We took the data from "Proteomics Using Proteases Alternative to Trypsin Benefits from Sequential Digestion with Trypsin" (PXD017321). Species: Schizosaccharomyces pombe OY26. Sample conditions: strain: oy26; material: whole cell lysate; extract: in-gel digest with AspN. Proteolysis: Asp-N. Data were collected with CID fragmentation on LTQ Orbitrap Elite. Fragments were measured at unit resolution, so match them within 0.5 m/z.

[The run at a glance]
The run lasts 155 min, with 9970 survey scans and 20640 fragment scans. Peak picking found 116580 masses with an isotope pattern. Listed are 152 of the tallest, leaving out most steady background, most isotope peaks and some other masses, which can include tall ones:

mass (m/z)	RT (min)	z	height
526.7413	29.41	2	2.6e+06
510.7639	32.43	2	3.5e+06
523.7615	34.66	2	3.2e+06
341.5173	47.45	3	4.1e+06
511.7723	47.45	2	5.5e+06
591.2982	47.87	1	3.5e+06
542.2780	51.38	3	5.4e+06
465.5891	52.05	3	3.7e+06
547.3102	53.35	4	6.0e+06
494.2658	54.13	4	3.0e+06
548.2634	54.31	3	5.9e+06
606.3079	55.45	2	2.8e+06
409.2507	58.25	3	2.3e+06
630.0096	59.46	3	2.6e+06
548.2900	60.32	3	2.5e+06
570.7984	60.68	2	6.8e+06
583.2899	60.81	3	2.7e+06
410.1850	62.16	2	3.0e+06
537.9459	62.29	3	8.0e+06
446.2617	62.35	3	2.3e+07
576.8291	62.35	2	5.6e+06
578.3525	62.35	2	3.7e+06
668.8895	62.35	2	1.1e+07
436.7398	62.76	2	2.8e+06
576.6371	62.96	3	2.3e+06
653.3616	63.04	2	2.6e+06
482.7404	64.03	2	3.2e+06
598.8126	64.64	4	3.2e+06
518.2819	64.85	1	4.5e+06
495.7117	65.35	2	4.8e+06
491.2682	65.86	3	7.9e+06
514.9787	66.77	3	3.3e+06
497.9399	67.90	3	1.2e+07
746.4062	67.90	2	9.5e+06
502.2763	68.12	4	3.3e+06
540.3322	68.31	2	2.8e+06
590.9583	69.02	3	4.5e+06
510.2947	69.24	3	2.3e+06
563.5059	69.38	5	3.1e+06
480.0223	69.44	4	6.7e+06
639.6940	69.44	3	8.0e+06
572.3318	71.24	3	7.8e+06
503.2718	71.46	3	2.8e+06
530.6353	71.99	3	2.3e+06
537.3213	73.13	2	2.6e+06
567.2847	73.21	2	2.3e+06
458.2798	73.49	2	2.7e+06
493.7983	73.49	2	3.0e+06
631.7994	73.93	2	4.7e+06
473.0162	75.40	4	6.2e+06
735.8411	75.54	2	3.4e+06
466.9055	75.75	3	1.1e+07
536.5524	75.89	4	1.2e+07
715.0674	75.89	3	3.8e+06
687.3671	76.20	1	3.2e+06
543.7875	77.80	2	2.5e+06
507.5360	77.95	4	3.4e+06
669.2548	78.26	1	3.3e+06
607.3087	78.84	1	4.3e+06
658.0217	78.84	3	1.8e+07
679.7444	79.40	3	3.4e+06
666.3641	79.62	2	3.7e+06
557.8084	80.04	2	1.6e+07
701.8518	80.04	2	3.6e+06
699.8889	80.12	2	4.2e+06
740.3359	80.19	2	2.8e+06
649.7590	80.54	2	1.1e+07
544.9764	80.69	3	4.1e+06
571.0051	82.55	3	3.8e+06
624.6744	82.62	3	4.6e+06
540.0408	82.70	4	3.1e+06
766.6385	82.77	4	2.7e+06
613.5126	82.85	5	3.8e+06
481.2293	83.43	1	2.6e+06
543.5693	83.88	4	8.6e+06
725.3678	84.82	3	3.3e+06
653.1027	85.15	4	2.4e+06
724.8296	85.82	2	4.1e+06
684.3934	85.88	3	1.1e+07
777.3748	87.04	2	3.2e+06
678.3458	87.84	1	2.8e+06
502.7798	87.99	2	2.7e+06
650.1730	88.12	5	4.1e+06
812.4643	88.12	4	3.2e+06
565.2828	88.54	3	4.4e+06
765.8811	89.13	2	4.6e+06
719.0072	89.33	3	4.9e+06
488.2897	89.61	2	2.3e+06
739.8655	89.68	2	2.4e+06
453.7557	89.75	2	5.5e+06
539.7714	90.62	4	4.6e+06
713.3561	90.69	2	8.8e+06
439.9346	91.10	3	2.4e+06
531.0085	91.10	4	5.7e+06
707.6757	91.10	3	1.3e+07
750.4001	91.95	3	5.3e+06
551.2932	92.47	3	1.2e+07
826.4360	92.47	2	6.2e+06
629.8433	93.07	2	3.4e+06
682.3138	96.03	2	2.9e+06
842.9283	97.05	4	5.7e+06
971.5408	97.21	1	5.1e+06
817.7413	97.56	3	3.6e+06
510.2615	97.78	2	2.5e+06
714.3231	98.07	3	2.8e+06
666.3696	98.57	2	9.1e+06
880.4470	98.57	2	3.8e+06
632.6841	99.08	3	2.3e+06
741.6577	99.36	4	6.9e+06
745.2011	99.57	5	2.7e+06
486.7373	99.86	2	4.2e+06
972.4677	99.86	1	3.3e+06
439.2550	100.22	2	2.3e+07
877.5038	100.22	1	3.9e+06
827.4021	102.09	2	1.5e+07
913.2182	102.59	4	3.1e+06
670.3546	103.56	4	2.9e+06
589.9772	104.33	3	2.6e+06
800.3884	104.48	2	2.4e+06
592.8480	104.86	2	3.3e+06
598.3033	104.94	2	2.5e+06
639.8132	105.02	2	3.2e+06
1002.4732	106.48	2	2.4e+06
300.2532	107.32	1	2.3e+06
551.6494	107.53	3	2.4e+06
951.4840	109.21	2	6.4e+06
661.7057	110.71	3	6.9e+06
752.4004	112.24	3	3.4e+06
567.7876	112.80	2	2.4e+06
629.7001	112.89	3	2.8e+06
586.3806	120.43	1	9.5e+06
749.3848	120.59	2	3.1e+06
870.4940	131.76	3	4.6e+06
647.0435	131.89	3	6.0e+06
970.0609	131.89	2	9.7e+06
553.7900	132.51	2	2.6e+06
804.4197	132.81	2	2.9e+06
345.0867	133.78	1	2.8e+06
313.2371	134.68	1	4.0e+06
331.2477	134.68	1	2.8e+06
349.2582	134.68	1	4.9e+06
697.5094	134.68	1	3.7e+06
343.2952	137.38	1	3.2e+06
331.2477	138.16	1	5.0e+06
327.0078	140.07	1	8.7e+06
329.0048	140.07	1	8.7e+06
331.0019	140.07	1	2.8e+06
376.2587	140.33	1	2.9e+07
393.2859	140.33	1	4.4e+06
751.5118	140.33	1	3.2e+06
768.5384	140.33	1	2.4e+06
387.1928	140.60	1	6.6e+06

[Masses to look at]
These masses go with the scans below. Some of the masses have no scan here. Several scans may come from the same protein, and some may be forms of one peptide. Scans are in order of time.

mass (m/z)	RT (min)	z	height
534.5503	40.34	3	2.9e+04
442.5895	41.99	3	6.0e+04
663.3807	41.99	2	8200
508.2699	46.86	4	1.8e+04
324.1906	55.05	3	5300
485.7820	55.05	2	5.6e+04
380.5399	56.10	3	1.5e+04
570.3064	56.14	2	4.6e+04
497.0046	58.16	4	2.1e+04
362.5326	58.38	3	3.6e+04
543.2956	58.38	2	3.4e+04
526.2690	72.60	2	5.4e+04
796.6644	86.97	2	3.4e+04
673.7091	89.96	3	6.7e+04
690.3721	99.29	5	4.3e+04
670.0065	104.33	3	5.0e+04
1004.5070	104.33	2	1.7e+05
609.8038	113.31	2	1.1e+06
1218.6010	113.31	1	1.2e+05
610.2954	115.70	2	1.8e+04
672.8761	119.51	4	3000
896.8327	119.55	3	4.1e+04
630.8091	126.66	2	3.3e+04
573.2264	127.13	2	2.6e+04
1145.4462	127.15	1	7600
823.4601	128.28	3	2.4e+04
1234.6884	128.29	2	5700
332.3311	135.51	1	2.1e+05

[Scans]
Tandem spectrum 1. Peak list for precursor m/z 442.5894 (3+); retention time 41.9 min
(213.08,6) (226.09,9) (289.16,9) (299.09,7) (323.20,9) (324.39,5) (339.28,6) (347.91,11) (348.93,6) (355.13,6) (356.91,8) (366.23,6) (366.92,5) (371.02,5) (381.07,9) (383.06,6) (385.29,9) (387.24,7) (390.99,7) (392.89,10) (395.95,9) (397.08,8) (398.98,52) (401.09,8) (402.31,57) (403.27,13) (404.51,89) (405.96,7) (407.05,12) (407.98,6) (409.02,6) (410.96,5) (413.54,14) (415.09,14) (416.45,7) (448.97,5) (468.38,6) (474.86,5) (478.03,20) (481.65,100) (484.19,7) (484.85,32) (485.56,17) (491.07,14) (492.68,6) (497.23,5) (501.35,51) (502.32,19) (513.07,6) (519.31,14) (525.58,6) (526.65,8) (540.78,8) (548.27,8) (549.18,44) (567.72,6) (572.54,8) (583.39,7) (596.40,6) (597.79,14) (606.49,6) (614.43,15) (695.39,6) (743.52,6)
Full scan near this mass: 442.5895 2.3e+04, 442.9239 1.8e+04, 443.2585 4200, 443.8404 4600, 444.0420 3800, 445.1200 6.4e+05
First choice: DNKPKEIVLRN
Estimated confidence: 99%
Other possibilities: none
Source protein: Endoplasmic reticulum transmembrane helix translocase (cta4, O14072)
Labelled peaks: {"213.08": "b2-NH3", "289.16": "y2", "347.91": "b6-H2O²⁺", "385.29": "y3-NH3", "398.98": "b10³⁺", "402.31": "y3", "403.27": "y3 iso1", "404.51": "y10³⁺ or b7-H2O²⁺", "413.54": "b7²⁺", "484.85": "y8²⁺", "501.35": "y4", "502.32": "y4 iso1", "519.31": "b9²⁺", "549.18": "y9²⁺", "583.39": "b5", "614.43": "y5", "743.52": "y6"}

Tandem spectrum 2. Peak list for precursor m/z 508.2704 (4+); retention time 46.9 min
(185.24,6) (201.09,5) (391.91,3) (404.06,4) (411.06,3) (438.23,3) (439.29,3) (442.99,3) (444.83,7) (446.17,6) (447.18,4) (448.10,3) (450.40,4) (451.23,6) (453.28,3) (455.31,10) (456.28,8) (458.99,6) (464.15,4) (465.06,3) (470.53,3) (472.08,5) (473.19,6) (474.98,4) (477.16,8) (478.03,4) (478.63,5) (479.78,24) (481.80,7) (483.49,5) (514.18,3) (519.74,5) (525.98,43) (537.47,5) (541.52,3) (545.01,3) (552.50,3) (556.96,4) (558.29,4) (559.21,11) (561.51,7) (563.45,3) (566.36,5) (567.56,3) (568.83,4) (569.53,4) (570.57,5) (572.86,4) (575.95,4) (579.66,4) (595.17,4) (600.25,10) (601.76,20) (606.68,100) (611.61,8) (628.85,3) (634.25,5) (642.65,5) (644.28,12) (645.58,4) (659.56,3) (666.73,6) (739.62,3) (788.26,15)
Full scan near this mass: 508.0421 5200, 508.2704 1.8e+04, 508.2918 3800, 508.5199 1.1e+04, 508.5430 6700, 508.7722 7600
First choice: unassigned

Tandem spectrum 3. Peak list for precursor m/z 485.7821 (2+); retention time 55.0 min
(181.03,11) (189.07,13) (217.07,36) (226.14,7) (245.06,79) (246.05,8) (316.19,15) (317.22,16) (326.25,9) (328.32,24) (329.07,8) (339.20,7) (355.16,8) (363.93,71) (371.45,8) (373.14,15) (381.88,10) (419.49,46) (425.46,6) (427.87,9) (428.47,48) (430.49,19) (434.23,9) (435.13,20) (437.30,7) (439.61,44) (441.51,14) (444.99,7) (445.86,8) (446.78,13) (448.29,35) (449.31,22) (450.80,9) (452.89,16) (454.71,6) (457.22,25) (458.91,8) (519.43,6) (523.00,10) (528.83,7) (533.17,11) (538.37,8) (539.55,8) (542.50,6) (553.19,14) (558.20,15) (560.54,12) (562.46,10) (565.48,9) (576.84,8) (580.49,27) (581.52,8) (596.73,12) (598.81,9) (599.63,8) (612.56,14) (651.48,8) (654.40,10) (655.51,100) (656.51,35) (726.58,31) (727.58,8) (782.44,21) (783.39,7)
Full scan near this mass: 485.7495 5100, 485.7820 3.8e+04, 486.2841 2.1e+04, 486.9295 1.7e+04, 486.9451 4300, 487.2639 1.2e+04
First choice: DEAPKLKLG
Estimated confidence: 99%
Other possibilities: none
Source protein: Endoplasmic reticulum transmembrane helix translocase (cta4, O14072)
Labelled peaks: {"189.07": "y2", "217.07": "a2", "245.06": "b2", "316.19": "b3", "317.22": "y3", "363.93": "y7²⁺", "428.47": "y8²⁺", "448.29": "b8²⁺", "654.40": "b6", "655.51": "y6", "656.51": "y6 iso1", "726.58": "y7", "727.58": "y7 iso1", "782.44": "b7", "783.39": "b7 iso1"}

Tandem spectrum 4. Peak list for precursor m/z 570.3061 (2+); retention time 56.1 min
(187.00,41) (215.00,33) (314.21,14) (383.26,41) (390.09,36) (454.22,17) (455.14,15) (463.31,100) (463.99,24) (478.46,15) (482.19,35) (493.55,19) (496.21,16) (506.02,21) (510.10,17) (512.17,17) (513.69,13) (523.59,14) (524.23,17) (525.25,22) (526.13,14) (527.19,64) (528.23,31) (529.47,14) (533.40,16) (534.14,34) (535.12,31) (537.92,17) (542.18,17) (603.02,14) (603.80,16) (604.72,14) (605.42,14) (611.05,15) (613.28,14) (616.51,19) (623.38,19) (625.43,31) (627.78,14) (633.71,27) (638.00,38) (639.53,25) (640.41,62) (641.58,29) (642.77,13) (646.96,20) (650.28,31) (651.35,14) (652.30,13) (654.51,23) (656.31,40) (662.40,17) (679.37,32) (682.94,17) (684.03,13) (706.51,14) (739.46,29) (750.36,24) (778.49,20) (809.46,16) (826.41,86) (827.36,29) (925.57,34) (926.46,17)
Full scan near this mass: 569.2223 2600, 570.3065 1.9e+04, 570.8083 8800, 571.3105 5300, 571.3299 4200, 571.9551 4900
First choice: DVVSVLHNKE
Estimated confidence: 99%
Other possibilities: none
Source protein: Endoplasmic reticulum transmembrane helix translocase (cta4, O14072)
Labelled peaks: {"187.00": "a2", "215.00": "b2", "314.21": "b3", "383.26": "b4-H2O", "390.09": "y3", "463.31": "y8²⁺", "482.19": "b5-H2O", "527.19": "y4", "613.28": "b6", "640.41": "y5", "641.58": "y5 iso1", "739.46": "y6", "750.36": "b7", "826.41": "y7", "827.36": "y7 iso1", "925.57": "y8", "926.46": "y8 iso1"}

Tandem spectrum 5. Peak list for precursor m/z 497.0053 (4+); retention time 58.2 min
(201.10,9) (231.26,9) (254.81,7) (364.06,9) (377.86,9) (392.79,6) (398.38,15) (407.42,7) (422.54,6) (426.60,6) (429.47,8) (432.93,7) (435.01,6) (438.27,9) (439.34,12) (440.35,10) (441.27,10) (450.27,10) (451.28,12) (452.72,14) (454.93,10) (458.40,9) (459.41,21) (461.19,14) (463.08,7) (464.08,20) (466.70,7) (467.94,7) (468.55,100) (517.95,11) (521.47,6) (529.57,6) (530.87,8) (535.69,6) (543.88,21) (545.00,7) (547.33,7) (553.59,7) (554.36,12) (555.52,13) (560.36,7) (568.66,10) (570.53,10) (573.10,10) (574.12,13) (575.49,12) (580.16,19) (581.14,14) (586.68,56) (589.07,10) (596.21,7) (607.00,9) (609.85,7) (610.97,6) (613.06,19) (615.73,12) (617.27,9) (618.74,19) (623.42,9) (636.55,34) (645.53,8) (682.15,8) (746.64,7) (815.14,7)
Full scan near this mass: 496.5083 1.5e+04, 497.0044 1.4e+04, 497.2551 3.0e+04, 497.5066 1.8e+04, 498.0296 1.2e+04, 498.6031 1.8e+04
First choice: DIKHENEKILEWKSTD
Estimated confidence: 99%
Other possibilities: none
Source protein: Endoplasmic reticulum transmembrane helix translocase (cta4, O14072)
Labelled peaks: {"201.10": "a2", "450.27": "y4", "543.88": "y13³⁺", "554.36": "b9²⁺", "560.36": "y9²⁺", "586.68": "y14³⁺", "623.42": "b5", "636.55": "y5", "746.64": "y12²⁺", "815.14": "y13²⁺"}

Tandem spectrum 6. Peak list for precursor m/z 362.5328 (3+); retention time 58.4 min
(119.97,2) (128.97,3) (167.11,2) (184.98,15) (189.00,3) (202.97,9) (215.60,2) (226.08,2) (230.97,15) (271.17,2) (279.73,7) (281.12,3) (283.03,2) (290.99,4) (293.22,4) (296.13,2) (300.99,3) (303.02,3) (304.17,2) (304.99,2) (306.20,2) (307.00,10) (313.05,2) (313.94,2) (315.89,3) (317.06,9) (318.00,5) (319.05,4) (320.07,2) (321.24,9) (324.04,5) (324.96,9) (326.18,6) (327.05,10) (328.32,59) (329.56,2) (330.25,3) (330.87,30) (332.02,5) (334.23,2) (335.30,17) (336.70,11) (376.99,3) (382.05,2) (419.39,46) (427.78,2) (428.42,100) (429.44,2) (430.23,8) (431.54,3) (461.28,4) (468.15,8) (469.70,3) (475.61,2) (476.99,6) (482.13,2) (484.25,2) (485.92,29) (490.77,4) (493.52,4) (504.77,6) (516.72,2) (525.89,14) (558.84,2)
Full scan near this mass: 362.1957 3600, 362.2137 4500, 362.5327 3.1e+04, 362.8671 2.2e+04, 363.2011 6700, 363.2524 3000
Compared with scan 3, this peptide measures about 115.03 Da heavier. Shared peaks include that scan's y2, y3 and y8²⁺.
First choice: DDEAPKLKLG
Estimated confidence: 99%
Other possibilities: none
Source protein: Endoplasmic reticulum transmembrane helix translocase (cta4, O14072)
Labelled peaks: {"189.00": "y2", "202.97": "a2", "230.97": "b2", "317.06": "y3", "328.32": "y6²⁺", "419.39": "y8-H2O²⁺", "428.42": "y8²⁺", "430.23": "y4", "485.92": "y9²⁺"}

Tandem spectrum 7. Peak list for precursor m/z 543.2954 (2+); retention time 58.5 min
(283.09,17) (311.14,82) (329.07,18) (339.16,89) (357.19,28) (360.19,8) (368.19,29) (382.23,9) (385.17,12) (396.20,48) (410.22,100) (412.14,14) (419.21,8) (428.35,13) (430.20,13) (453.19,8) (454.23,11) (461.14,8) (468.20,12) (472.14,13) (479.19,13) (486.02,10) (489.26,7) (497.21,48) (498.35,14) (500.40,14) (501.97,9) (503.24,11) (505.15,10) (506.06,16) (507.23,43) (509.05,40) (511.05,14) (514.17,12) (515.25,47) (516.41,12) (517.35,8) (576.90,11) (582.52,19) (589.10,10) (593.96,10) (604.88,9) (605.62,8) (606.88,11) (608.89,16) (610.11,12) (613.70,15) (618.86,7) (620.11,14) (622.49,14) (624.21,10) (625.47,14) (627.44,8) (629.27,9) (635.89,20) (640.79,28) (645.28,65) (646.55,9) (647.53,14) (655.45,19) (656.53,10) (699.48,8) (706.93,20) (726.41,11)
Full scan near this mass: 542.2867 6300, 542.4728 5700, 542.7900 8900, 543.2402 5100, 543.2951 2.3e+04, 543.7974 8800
Against scan 3, this peptide measures about 115.03 Da heavier. Recurring here: that scan's y6 and y7. Shifted by that mass: scan 3's b2 to 360.19 (b3 here).
First choice: DDEAPKLKLG
Estimated confidence: 90%
Other possibilities: none
Source protein: Endoplasmic reticulum transmembrane helix translocase (cta4, O14072)
Labelled peaks: {"360.19": "b3", "430.20": "y4", "655.45": "y6", "656.53": "y6 iso1", "726.41": "y7"}

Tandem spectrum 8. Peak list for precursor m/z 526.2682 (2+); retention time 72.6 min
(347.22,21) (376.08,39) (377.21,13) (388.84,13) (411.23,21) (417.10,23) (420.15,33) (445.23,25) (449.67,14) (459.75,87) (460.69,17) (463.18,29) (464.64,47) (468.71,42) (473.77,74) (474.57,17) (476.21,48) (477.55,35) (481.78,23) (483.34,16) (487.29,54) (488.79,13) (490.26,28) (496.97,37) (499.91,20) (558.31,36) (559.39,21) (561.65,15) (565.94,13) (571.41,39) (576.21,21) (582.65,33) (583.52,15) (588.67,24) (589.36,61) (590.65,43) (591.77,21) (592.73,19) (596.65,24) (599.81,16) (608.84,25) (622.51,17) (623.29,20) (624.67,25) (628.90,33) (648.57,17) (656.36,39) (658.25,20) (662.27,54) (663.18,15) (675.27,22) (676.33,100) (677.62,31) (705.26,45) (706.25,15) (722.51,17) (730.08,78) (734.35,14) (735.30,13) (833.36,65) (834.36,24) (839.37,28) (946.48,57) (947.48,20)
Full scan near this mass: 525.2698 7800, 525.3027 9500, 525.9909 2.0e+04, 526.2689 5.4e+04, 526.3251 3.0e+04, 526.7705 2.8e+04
First choice: DPYSLEKLS
Estimated confidence: 99%
Other possibilities: none
Source protein: Endoplasmic reticulum transmembrane helix translocase (cta4, O14072)
Labelled peaks: {"347.22": "y3", "376.08": "b3", "377.21": "b3 iso1", "420.15": "y7²⁺", "463.18": "b4", "468.71": "y8²⁺", "476.21": "y4", "576.21": "b5", "589.36": "y5", "676.33": "y6", "705.26": "b6", "706.25": "b6 iso1", "833.36": "b7", "834.36": "b7 iso1", "839.37": "y7", "946.48": "b8", "947.48": "b8 iso1"}

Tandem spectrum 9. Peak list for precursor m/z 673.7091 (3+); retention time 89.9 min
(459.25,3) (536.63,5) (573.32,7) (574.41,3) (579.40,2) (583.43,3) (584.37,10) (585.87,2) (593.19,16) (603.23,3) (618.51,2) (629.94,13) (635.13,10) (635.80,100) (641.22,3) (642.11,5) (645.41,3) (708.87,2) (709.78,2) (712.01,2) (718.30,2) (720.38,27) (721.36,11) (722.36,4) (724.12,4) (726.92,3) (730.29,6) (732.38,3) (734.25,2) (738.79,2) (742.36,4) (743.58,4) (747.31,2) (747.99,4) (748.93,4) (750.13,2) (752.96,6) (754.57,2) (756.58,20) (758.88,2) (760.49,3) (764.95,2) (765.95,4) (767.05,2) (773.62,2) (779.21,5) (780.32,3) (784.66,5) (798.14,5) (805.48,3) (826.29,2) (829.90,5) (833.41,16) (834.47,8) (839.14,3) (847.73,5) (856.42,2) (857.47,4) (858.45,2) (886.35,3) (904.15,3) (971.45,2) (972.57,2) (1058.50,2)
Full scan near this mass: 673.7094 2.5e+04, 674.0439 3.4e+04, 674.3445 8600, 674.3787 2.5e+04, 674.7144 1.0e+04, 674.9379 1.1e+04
First choice: DPLYRVLNSKIFNLNRG
Estimated confidence: 99%
Other possibilities: none
Source protein: SH3 domain-containing protein PJ696.02 (SPAPJ696.02, Q9URW6)
Labelled peaks: {"459.25": "y4", "573.32": "y5", "574.41": "y5 iso1", "635.80": "y16³⁺", "645.41": "b5", "720.38": "y6", "721.36": "y6 iso1", "833.41": "y7", "834.47": "y7 iso1", "857.47": "b7", "858.45": "b7 iso1", "971.45": "b8", "1058.50": "b9"}

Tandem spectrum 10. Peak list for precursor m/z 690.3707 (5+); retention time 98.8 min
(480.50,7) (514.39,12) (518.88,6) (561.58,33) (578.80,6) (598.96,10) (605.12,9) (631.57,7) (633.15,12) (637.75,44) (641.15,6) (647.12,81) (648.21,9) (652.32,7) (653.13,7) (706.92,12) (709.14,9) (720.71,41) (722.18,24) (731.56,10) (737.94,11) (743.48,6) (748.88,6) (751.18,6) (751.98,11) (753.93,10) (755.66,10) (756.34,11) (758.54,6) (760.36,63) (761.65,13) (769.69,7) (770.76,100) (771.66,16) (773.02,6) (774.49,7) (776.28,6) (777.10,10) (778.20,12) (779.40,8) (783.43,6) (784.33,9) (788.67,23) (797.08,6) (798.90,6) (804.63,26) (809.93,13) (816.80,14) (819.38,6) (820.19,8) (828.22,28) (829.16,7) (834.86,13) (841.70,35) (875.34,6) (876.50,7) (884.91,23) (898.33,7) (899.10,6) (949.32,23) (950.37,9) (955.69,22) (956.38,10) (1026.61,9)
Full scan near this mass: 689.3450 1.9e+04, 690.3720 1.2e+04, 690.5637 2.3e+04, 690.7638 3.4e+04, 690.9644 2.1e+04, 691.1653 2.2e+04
First choice: unknown

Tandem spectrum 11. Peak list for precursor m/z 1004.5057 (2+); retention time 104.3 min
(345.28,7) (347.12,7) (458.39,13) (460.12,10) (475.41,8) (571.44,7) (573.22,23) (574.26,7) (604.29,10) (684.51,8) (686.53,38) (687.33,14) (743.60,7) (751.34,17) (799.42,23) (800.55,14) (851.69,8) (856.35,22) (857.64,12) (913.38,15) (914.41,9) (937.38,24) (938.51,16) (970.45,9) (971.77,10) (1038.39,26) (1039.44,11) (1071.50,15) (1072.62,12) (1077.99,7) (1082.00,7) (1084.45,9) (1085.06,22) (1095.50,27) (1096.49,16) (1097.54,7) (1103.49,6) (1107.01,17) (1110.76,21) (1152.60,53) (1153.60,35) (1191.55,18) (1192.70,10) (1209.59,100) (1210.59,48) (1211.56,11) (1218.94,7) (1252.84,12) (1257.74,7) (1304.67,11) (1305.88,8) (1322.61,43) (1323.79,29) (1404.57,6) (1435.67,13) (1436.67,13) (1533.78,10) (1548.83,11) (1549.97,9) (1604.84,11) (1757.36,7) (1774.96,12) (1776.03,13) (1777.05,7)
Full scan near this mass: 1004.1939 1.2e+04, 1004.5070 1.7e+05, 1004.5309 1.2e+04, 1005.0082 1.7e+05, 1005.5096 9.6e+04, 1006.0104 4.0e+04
First choice: DC[Carbamidomethyl]AILIIGGGTGEFEAGISK
Estimated confidence: 99%
Other possibilities: none
Source protein: Elongation factor 1-alpha-B (tef102, P0CT54)
Labelled peaks: {"460.12": "b4", "475.41": "y5", "573.22": "b5", "574.26": "b5 iso1", "604.29": "y6", "686.53": "b6", "751.34": "y7", "799.42": "b7", "800.55": "b7 iso1", "856.35": "b8", "913.38": "b9", "914.41": "b9 iso1", "937.38": "y9", "938.51": "y9 iso1", "970.45": "b10", "1038.39": "y10", "1039.44": "y10 iso1", "1071.50": "b11", "1072.62": "b11 iso1", "1095.50": "y11", "1096.49": "y11 iso1", "1152.60": "y12", "1153.60": "y12 iso1", "1191.55": "y13-H2O", "1192.70": "y13-H2O iso1", "1209.59": "y13", "1210.59": "y13 iso1", "1257.74": "b13", "1304.67": "y14-H2O", "1322.61": "y14", "1323.79": "y14 iso1", "1404.57": "b14", "1435.67": "y15", "1436.67": "y15 iso1", "1533.78": "b15", "1548.83": "y16", "1549.97": "y16 iso1", "1604.84": "b16", "1774.96": "b18", "1776.03": "b18 iso1"}

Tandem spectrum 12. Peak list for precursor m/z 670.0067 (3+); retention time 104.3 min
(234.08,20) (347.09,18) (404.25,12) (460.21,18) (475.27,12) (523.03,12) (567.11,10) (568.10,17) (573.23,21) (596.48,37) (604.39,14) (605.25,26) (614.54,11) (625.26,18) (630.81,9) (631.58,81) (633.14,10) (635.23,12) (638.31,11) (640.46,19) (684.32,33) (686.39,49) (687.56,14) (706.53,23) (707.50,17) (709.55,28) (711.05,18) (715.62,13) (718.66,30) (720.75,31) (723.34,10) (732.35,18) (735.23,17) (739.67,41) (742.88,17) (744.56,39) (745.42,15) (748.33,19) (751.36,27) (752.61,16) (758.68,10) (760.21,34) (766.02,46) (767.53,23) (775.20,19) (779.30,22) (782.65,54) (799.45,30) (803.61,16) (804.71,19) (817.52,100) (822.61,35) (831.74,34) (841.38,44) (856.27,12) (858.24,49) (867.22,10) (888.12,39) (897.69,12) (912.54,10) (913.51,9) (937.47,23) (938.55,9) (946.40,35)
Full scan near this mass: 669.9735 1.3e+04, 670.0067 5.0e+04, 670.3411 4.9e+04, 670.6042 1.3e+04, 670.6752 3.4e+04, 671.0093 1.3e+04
Same neutral mass as scan 11, at another charge and at about the same time. Shared peaks include that scan's b5, b6, b7, b8, y5, y6, y7 and y9.
First choice: DC[Carbamidomethyl]AILIIGGGTGEFEAGISK
Estimated confidence: 99%
Other possibilities: none
Source protein: Elongation factor 1-alpha-B (tef102, P0CT54)
Labelled peaks: {"234.08": "y2", "347.09": "b3 or y3", "404.25": "y4", "460.21": "b4", "475.27": "y5", "573.23": "b5", "604.39": "y6", "605.25": "y13²⁺", "686.39": "b6", "687.56": "b6 iso1", "718.66": "y15²⁺", "751.36": "y7", "767.53": "b15²⁺", "775.20": "y16²⁺", "799.45": "b7", "822.61": "b17-H2O²⁺ or y17-H2O²⁺", "831.74": "y17²⁺ or b17²⁺", "856.27": "b8", "867.22": "y18²⁺", "888.12": "b18²⁺", "937.47": "y9", "938.55": "y9 iso1"}

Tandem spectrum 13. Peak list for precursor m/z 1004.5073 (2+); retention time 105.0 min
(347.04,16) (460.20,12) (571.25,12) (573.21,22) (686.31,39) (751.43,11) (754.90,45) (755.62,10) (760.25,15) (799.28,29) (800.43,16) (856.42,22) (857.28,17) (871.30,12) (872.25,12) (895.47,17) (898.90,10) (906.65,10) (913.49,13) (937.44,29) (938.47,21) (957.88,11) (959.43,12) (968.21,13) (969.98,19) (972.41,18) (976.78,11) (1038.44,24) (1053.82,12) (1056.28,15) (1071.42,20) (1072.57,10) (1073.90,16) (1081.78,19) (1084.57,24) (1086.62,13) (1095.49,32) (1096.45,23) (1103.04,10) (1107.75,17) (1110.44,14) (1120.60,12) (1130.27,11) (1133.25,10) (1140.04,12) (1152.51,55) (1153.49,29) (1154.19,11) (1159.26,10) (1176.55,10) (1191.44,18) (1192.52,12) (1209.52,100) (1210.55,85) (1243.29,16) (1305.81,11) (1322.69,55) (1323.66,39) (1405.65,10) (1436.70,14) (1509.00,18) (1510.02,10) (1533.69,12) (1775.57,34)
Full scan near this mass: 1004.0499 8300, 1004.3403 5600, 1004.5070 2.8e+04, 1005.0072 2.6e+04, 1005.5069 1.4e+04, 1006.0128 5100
The same neutral mass as scan 12, at another charge. Recurring here: that scan's b4, b5, b6, b7, b8, y7 and y9.
First choice: DC[Carbamidomethyl]AILIIGGGTGEFEAGISK
Estimated confidence: 99%
Other possibilities: none
Source protein: Elongation factor 1-alpha-B (tef102, P0CT54)
Labelled peaks: {"347.04": "b3", "460.20": "b4", "573.21": "b5", "686.31": "b6", "751.43": "y7", "799.28": "b7", "800.43": "b7 iso1", "856.42": "b8", "895.47": "b9-H2O", "913.49": "b9", "937.44": "y9", "938.47": "y9 iso1", "1038.44": "y10", "1071.42": "b11", "1072.57": "b11 iso1", "1095.49": "y11", "1096.45": "y11 iso1", "1110.44": "b12-H2O", "1152.51": "y12", "1153.49": "y12 iso1", "1209.52": "y13", "1210.55": "y13 iso1", "1322.69": "y14", "1323.66": "y14 iso1", "1533.69": "b15"}

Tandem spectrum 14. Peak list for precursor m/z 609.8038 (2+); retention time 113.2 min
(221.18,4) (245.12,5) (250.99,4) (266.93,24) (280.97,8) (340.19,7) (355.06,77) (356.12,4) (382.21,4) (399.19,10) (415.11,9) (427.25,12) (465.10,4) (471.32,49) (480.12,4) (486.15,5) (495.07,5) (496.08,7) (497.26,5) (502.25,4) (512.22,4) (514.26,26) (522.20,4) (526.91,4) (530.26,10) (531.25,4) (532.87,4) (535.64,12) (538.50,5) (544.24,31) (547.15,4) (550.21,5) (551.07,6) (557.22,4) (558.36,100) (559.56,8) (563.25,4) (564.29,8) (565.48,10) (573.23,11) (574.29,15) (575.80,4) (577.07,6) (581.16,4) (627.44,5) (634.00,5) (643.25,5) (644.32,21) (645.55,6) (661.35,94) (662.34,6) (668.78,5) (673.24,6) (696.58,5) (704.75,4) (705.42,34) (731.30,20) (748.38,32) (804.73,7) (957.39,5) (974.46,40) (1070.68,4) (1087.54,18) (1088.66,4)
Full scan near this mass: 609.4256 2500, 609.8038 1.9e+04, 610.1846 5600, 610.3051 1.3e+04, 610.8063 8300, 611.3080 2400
First choice: DQGNVFSPEIL
Estimated confidence: 99%
Other possibilities: none
Source protein: Large ribosomal subunit protein uL10 (rpp0, O74864)
Labelled peaks: {"245.12": "y2", "415.11": "b4", "471.32": "y4", "514.26": "b5", "558.36": "y5", "643.25": "b6-H2O", "644.32": "b6-NH3", "661.35": "b6", "662.34": "b6 iso1", "705.42": "y6", "731.30": "b7-NH3", "748.38": "b7", "957.39": "b9-NH3", "974.46": "b9", "1087.54": "b10", "1088.66": "b10 iso1"}

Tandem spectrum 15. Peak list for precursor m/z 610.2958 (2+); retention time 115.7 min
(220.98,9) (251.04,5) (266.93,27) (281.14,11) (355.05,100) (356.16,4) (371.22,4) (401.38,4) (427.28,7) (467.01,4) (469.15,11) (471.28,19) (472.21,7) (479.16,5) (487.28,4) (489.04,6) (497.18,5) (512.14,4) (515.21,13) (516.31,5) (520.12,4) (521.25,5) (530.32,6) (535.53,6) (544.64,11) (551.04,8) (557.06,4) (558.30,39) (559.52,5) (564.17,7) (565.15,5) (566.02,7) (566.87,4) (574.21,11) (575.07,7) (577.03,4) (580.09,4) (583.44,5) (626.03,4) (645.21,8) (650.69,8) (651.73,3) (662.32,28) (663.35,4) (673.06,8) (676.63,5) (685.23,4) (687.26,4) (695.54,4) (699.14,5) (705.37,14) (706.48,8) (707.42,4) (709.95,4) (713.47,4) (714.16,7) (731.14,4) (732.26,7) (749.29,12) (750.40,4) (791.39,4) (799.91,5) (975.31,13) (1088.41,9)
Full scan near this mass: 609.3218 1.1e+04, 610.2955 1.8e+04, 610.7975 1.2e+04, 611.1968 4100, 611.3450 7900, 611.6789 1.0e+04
Compared with scan 14, the neutral mass is about 0.98 Da heavier. Recurring here: scan 14's y4, y5 and y6.
First choice: DQGN[Deamidated]VFSPEIL
Estimated confidence: 90%
Other possibilities: DQ[Deamidated]GNVFSPEIL (5%)
Source protein: Large ribosomal subunit protein uL10 (rpp0, O74864)
Labelled peaks for the leading candidate: {"471.28": "y4", "472.21": "y4 iso1", "497.18": "b5-H2O", "515.21": "b5", "516.31": "b5 iso1", "558.30": "y5", "645.21": "b6-NH3", "662.32": "b6", "663.35": "b6 iso1", "705.37": "y6", "706.48": "y6 iso1", "732.26": "b7-NH3", "749.29": "b7", "750.40": "b7 iso1", "975.31": "b9", "1088.41": "b10"}

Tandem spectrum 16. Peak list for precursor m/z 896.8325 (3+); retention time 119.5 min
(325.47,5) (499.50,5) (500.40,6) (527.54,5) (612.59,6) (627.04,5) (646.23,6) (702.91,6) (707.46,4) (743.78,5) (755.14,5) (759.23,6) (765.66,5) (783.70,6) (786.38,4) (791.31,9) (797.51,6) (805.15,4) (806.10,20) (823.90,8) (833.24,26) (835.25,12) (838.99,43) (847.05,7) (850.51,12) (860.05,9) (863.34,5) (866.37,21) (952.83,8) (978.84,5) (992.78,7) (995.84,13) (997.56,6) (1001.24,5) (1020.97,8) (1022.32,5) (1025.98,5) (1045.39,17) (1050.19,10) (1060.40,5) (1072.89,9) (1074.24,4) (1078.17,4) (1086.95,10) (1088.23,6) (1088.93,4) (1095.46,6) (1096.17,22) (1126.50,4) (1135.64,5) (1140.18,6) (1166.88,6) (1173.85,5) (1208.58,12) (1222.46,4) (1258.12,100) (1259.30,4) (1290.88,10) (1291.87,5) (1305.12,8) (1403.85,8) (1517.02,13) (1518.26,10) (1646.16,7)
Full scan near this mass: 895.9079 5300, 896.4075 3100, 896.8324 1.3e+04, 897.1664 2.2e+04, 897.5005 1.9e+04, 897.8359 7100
First choice: DAILAIATAHTLVLLEQEGETPKVVG
Estimated confidence: 90%
Other possibilities: none
Source protein: Endoplasmic reticulum transmembrane helix translocase (cta4, O14072)
Labelled peaks: {"499.50": "y5", "646.23": "b13²⁺", "759.23": "b15²⁺", "786.38": "y8", "791.31": "y23-H2O³⁺", "806.10": "y15²⁺ or b23³⁺", "833.24": "b24-H2O³⁺ or b24-NH3³⁺", "835.25": "y24³⁺", "838.99": "b24³⁺", "1045.39": "b20²⁺", "1086.95": "b21-H2O²⁺", "1173.85": "b12-H2O", "1208.58": "b23²⁺", "1258.12": "b24²⁺", "1290.88": "b13", "1291.87": "b13 iso1", "1403.85": "b14", "1517.02": "b15", "1646.16": "b16"}

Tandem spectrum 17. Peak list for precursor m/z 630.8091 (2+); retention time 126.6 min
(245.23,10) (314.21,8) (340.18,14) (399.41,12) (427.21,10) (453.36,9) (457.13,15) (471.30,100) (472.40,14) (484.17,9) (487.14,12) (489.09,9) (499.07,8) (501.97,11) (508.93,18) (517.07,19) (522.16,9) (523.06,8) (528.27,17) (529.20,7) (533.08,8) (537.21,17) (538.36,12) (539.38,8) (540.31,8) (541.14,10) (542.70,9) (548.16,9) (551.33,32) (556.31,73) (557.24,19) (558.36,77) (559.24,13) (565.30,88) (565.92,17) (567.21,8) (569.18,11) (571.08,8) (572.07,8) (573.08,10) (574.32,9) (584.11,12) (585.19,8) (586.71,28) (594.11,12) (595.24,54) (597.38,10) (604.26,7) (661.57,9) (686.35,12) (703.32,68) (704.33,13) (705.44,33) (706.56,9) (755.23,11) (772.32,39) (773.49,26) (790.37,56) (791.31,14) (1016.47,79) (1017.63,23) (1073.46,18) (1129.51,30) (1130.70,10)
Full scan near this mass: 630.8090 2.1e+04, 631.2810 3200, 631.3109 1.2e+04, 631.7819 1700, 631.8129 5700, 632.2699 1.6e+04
Compared with scan 14, the neutral mass is about 42.01 Da heavier. Shared peaks include that scan's y2, y4, y5 and y6. Shifted by that mass: that scan's b4 to 457.13, b5 to 556.31, b6 to 703.32, b7 to 790.37, b9 to 1016.47.
First choice: [Acetyl]-DQGNVFSPEIL
Estimated confidence: 65%
Other possibilities: none
Source protein: Large ribosomal subunit protein uL10 (rpp0, O74864), if the peptide is right
Labelled peaks: {"245.23": "y2", "457.13": "b4", "471.30": "y4", "472.40": "y4 iso1", "528.27": "a5", "540.31": "y5-H2O", "556.31": "b5", "557.24": "b5 iso1", "558.36": "y5", "559.24": "y5 iso1", "686.35": "b6-NH3", "703.32": "b6", "704.33": "b6 iso1", "705.44": "y6", "706.56": "y6 iso1", "772.32": "b7-H2O", "790.37": "b7", "791.31": "b7 iso1", "1016.47": "b9", "1017.63": "b9 iso1", "1129.51": "b10", "1130.70": "b10 iso1"}

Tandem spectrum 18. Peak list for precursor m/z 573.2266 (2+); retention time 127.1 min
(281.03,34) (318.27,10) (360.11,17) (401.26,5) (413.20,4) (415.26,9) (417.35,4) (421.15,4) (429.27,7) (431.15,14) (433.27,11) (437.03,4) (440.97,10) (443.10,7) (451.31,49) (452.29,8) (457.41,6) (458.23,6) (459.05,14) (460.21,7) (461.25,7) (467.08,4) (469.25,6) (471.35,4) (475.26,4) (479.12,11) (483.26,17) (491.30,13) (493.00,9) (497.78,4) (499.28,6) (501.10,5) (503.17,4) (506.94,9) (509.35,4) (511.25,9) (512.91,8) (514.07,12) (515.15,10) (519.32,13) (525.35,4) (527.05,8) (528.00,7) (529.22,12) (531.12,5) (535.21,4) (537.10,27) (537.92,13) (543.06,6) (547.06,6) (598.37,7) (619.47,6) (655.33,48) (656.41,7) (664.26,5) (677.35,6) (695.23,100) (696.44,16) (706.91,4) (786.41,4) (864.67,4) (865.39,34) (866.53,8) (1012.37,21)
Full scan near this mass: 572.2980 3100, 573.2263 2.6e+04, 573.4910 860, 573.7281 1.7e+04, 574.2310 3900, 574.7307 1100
First choice: DEDMGFGLFD
Estimated confidence: 99%
Other possibilities: none
Source protein: Large ribosomal subunit protein uL10 (rpp0, O74864) (or a close relative)
Labelled peaks: {"281.03": "y2", "360.11": "b3", "433.27": "y4-H2O", "451.31": "y4", "452.29": "y4 iso1", "491.30": "b4", "598.37": "y5", "655.33": "y6", "656.41": "y6 iso1", "695.23": "b6", "786.41": "y7", "865.39": "b8", "866.53": "b8 iso1", "1012.37": "b9"}

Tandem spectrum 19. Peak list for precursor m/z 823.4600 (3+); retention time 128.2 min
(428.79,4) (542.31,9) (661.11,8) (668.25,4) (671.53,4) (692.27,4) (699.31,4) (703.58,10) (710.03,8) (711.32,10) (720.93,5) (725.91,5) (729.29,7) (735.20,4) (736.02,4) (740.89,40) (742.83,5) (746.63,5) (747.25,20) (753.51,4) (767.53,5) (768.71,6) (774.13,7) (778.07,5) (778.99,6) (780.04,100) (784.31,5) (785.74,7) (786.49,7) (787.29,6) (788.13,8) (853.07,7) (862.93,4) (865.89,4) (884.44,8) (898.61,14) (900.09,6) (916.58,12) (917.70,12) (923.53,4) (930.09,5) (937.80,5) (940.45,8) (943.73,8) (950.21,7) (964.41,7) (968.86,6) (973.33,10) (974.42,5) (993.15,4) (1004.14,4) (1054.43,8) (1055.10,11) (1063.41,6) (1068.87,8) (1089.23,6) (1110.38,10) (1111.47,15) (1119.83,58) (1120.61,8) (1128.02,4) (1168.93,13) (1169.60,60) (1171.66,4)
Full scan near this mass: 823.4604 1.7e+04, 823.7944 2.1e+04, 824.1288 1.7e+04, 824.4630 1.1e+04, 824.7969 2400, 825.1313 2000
First choice: DNPLTAVYVAEQVGIVEKPTLVL
Estimated confidence: 90%
Other possibilities: none
Source protein: Endoplasmic reticulum transmembrane helix translocase (cta4, O14072)
Labelled peaks: {"542.31": "y5", "711.32": "b7", "898.61": "y8", "973.33": "b9", "974.42": "b9 iso1", "1068.87": "y10", "1119.83": "b21²⁺", "1169.60": "b22²⁺"}

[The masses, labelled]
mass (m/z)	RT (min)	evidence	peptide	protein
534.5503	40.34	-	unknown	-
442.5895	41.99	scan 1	DNKPKEIVLRN	cta4
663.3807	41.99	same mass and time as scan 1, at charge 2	DNKPKEIVLRN	cta4
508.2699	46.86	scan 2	unknown	-
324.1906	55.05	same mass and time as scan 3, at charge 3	DEAPKLKLG	cta4
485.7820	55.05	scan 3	DEAPKLKLG	cta4
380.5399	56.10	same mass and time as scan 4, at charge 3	DVVSVLHNKE	cta4
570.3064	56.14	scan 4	DVVSVLHNKE	cta4
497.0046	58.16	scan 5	DIKHENEKILEWKSTD	cta4
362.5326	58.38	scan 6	DDEAPKLKLG	cta4
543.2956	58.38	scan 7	DDEAPKLKLG	cta4
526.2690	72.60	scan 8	DPYSLEKLS	cta4
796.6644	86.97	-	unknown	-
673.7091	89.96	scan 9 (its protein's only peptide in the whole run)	DPLYRVLNSKIFNLNRG	SPAPJ696.02 (rests on one peptide)
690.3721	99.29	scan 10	unknown	-
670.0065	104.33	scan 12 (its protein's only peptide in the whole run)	DC[Carbamidomethyl]AILIIGGGTGEFEAGISK	tef102 (rests on one peptide)
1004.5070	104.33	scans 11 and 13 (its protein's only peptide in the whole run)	DC[Carbamidomethyl]AILIIGGGTGEFEAGISK	tef102 (rests on one peptide)
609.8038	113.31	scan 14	DQGNVFSPEIL	rpp0
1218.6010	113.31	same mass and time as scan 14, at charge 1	DQGNVFSPEIL	rpp0
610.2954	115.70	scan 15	DQGN[Deamidated]VFSPEIL (site uncertain)	rpp0
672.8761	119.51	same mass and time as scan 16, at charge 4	DAILAIATAHTLVLLEQEGETPKVVG	cta4
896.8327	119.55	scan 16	DAILAIATAHTLVLLEQEGETPKVVG	cta4
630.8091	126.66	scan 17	[Acetyl]-DQGNVFSPEIL (uncertain)	rpp0, if the peptide is right
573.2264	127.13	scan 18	DEDMGFGLFD	rpp0 (or a close relative)
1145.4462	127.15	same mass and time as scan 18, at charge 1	DEDMGFGLFD	rpp0 (or a close relative)
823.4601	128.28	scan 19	DNPLTAVYVAEQVGIVEKPTLVL	cta4
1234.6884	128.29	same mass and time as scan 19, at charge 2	DNPLTAVYVAEQVGIVEKPTLVL	cta4
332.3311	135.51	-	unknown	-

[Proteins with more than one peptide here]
- Scans 1, 3, 4, 5, 6, 7, 8, 16 and 19: 8 peptides of Endoplasmic reticulum transmembrane helix translocase (cta4, O14072). These scans cover residues 276-285, 507-515, 520-545, 710-748, 949-958 and 1201-1211 of its 1211 residues.
- Scans 14, 15 and 18: 2 peptides of Large ribosomal subunit protein uL10 (rpp0, O74864). These scans cover residues 192-202 and 303-312 of its 312 residues. 1 of the peptides could also come from a close relative. Scan 17 may belong here too.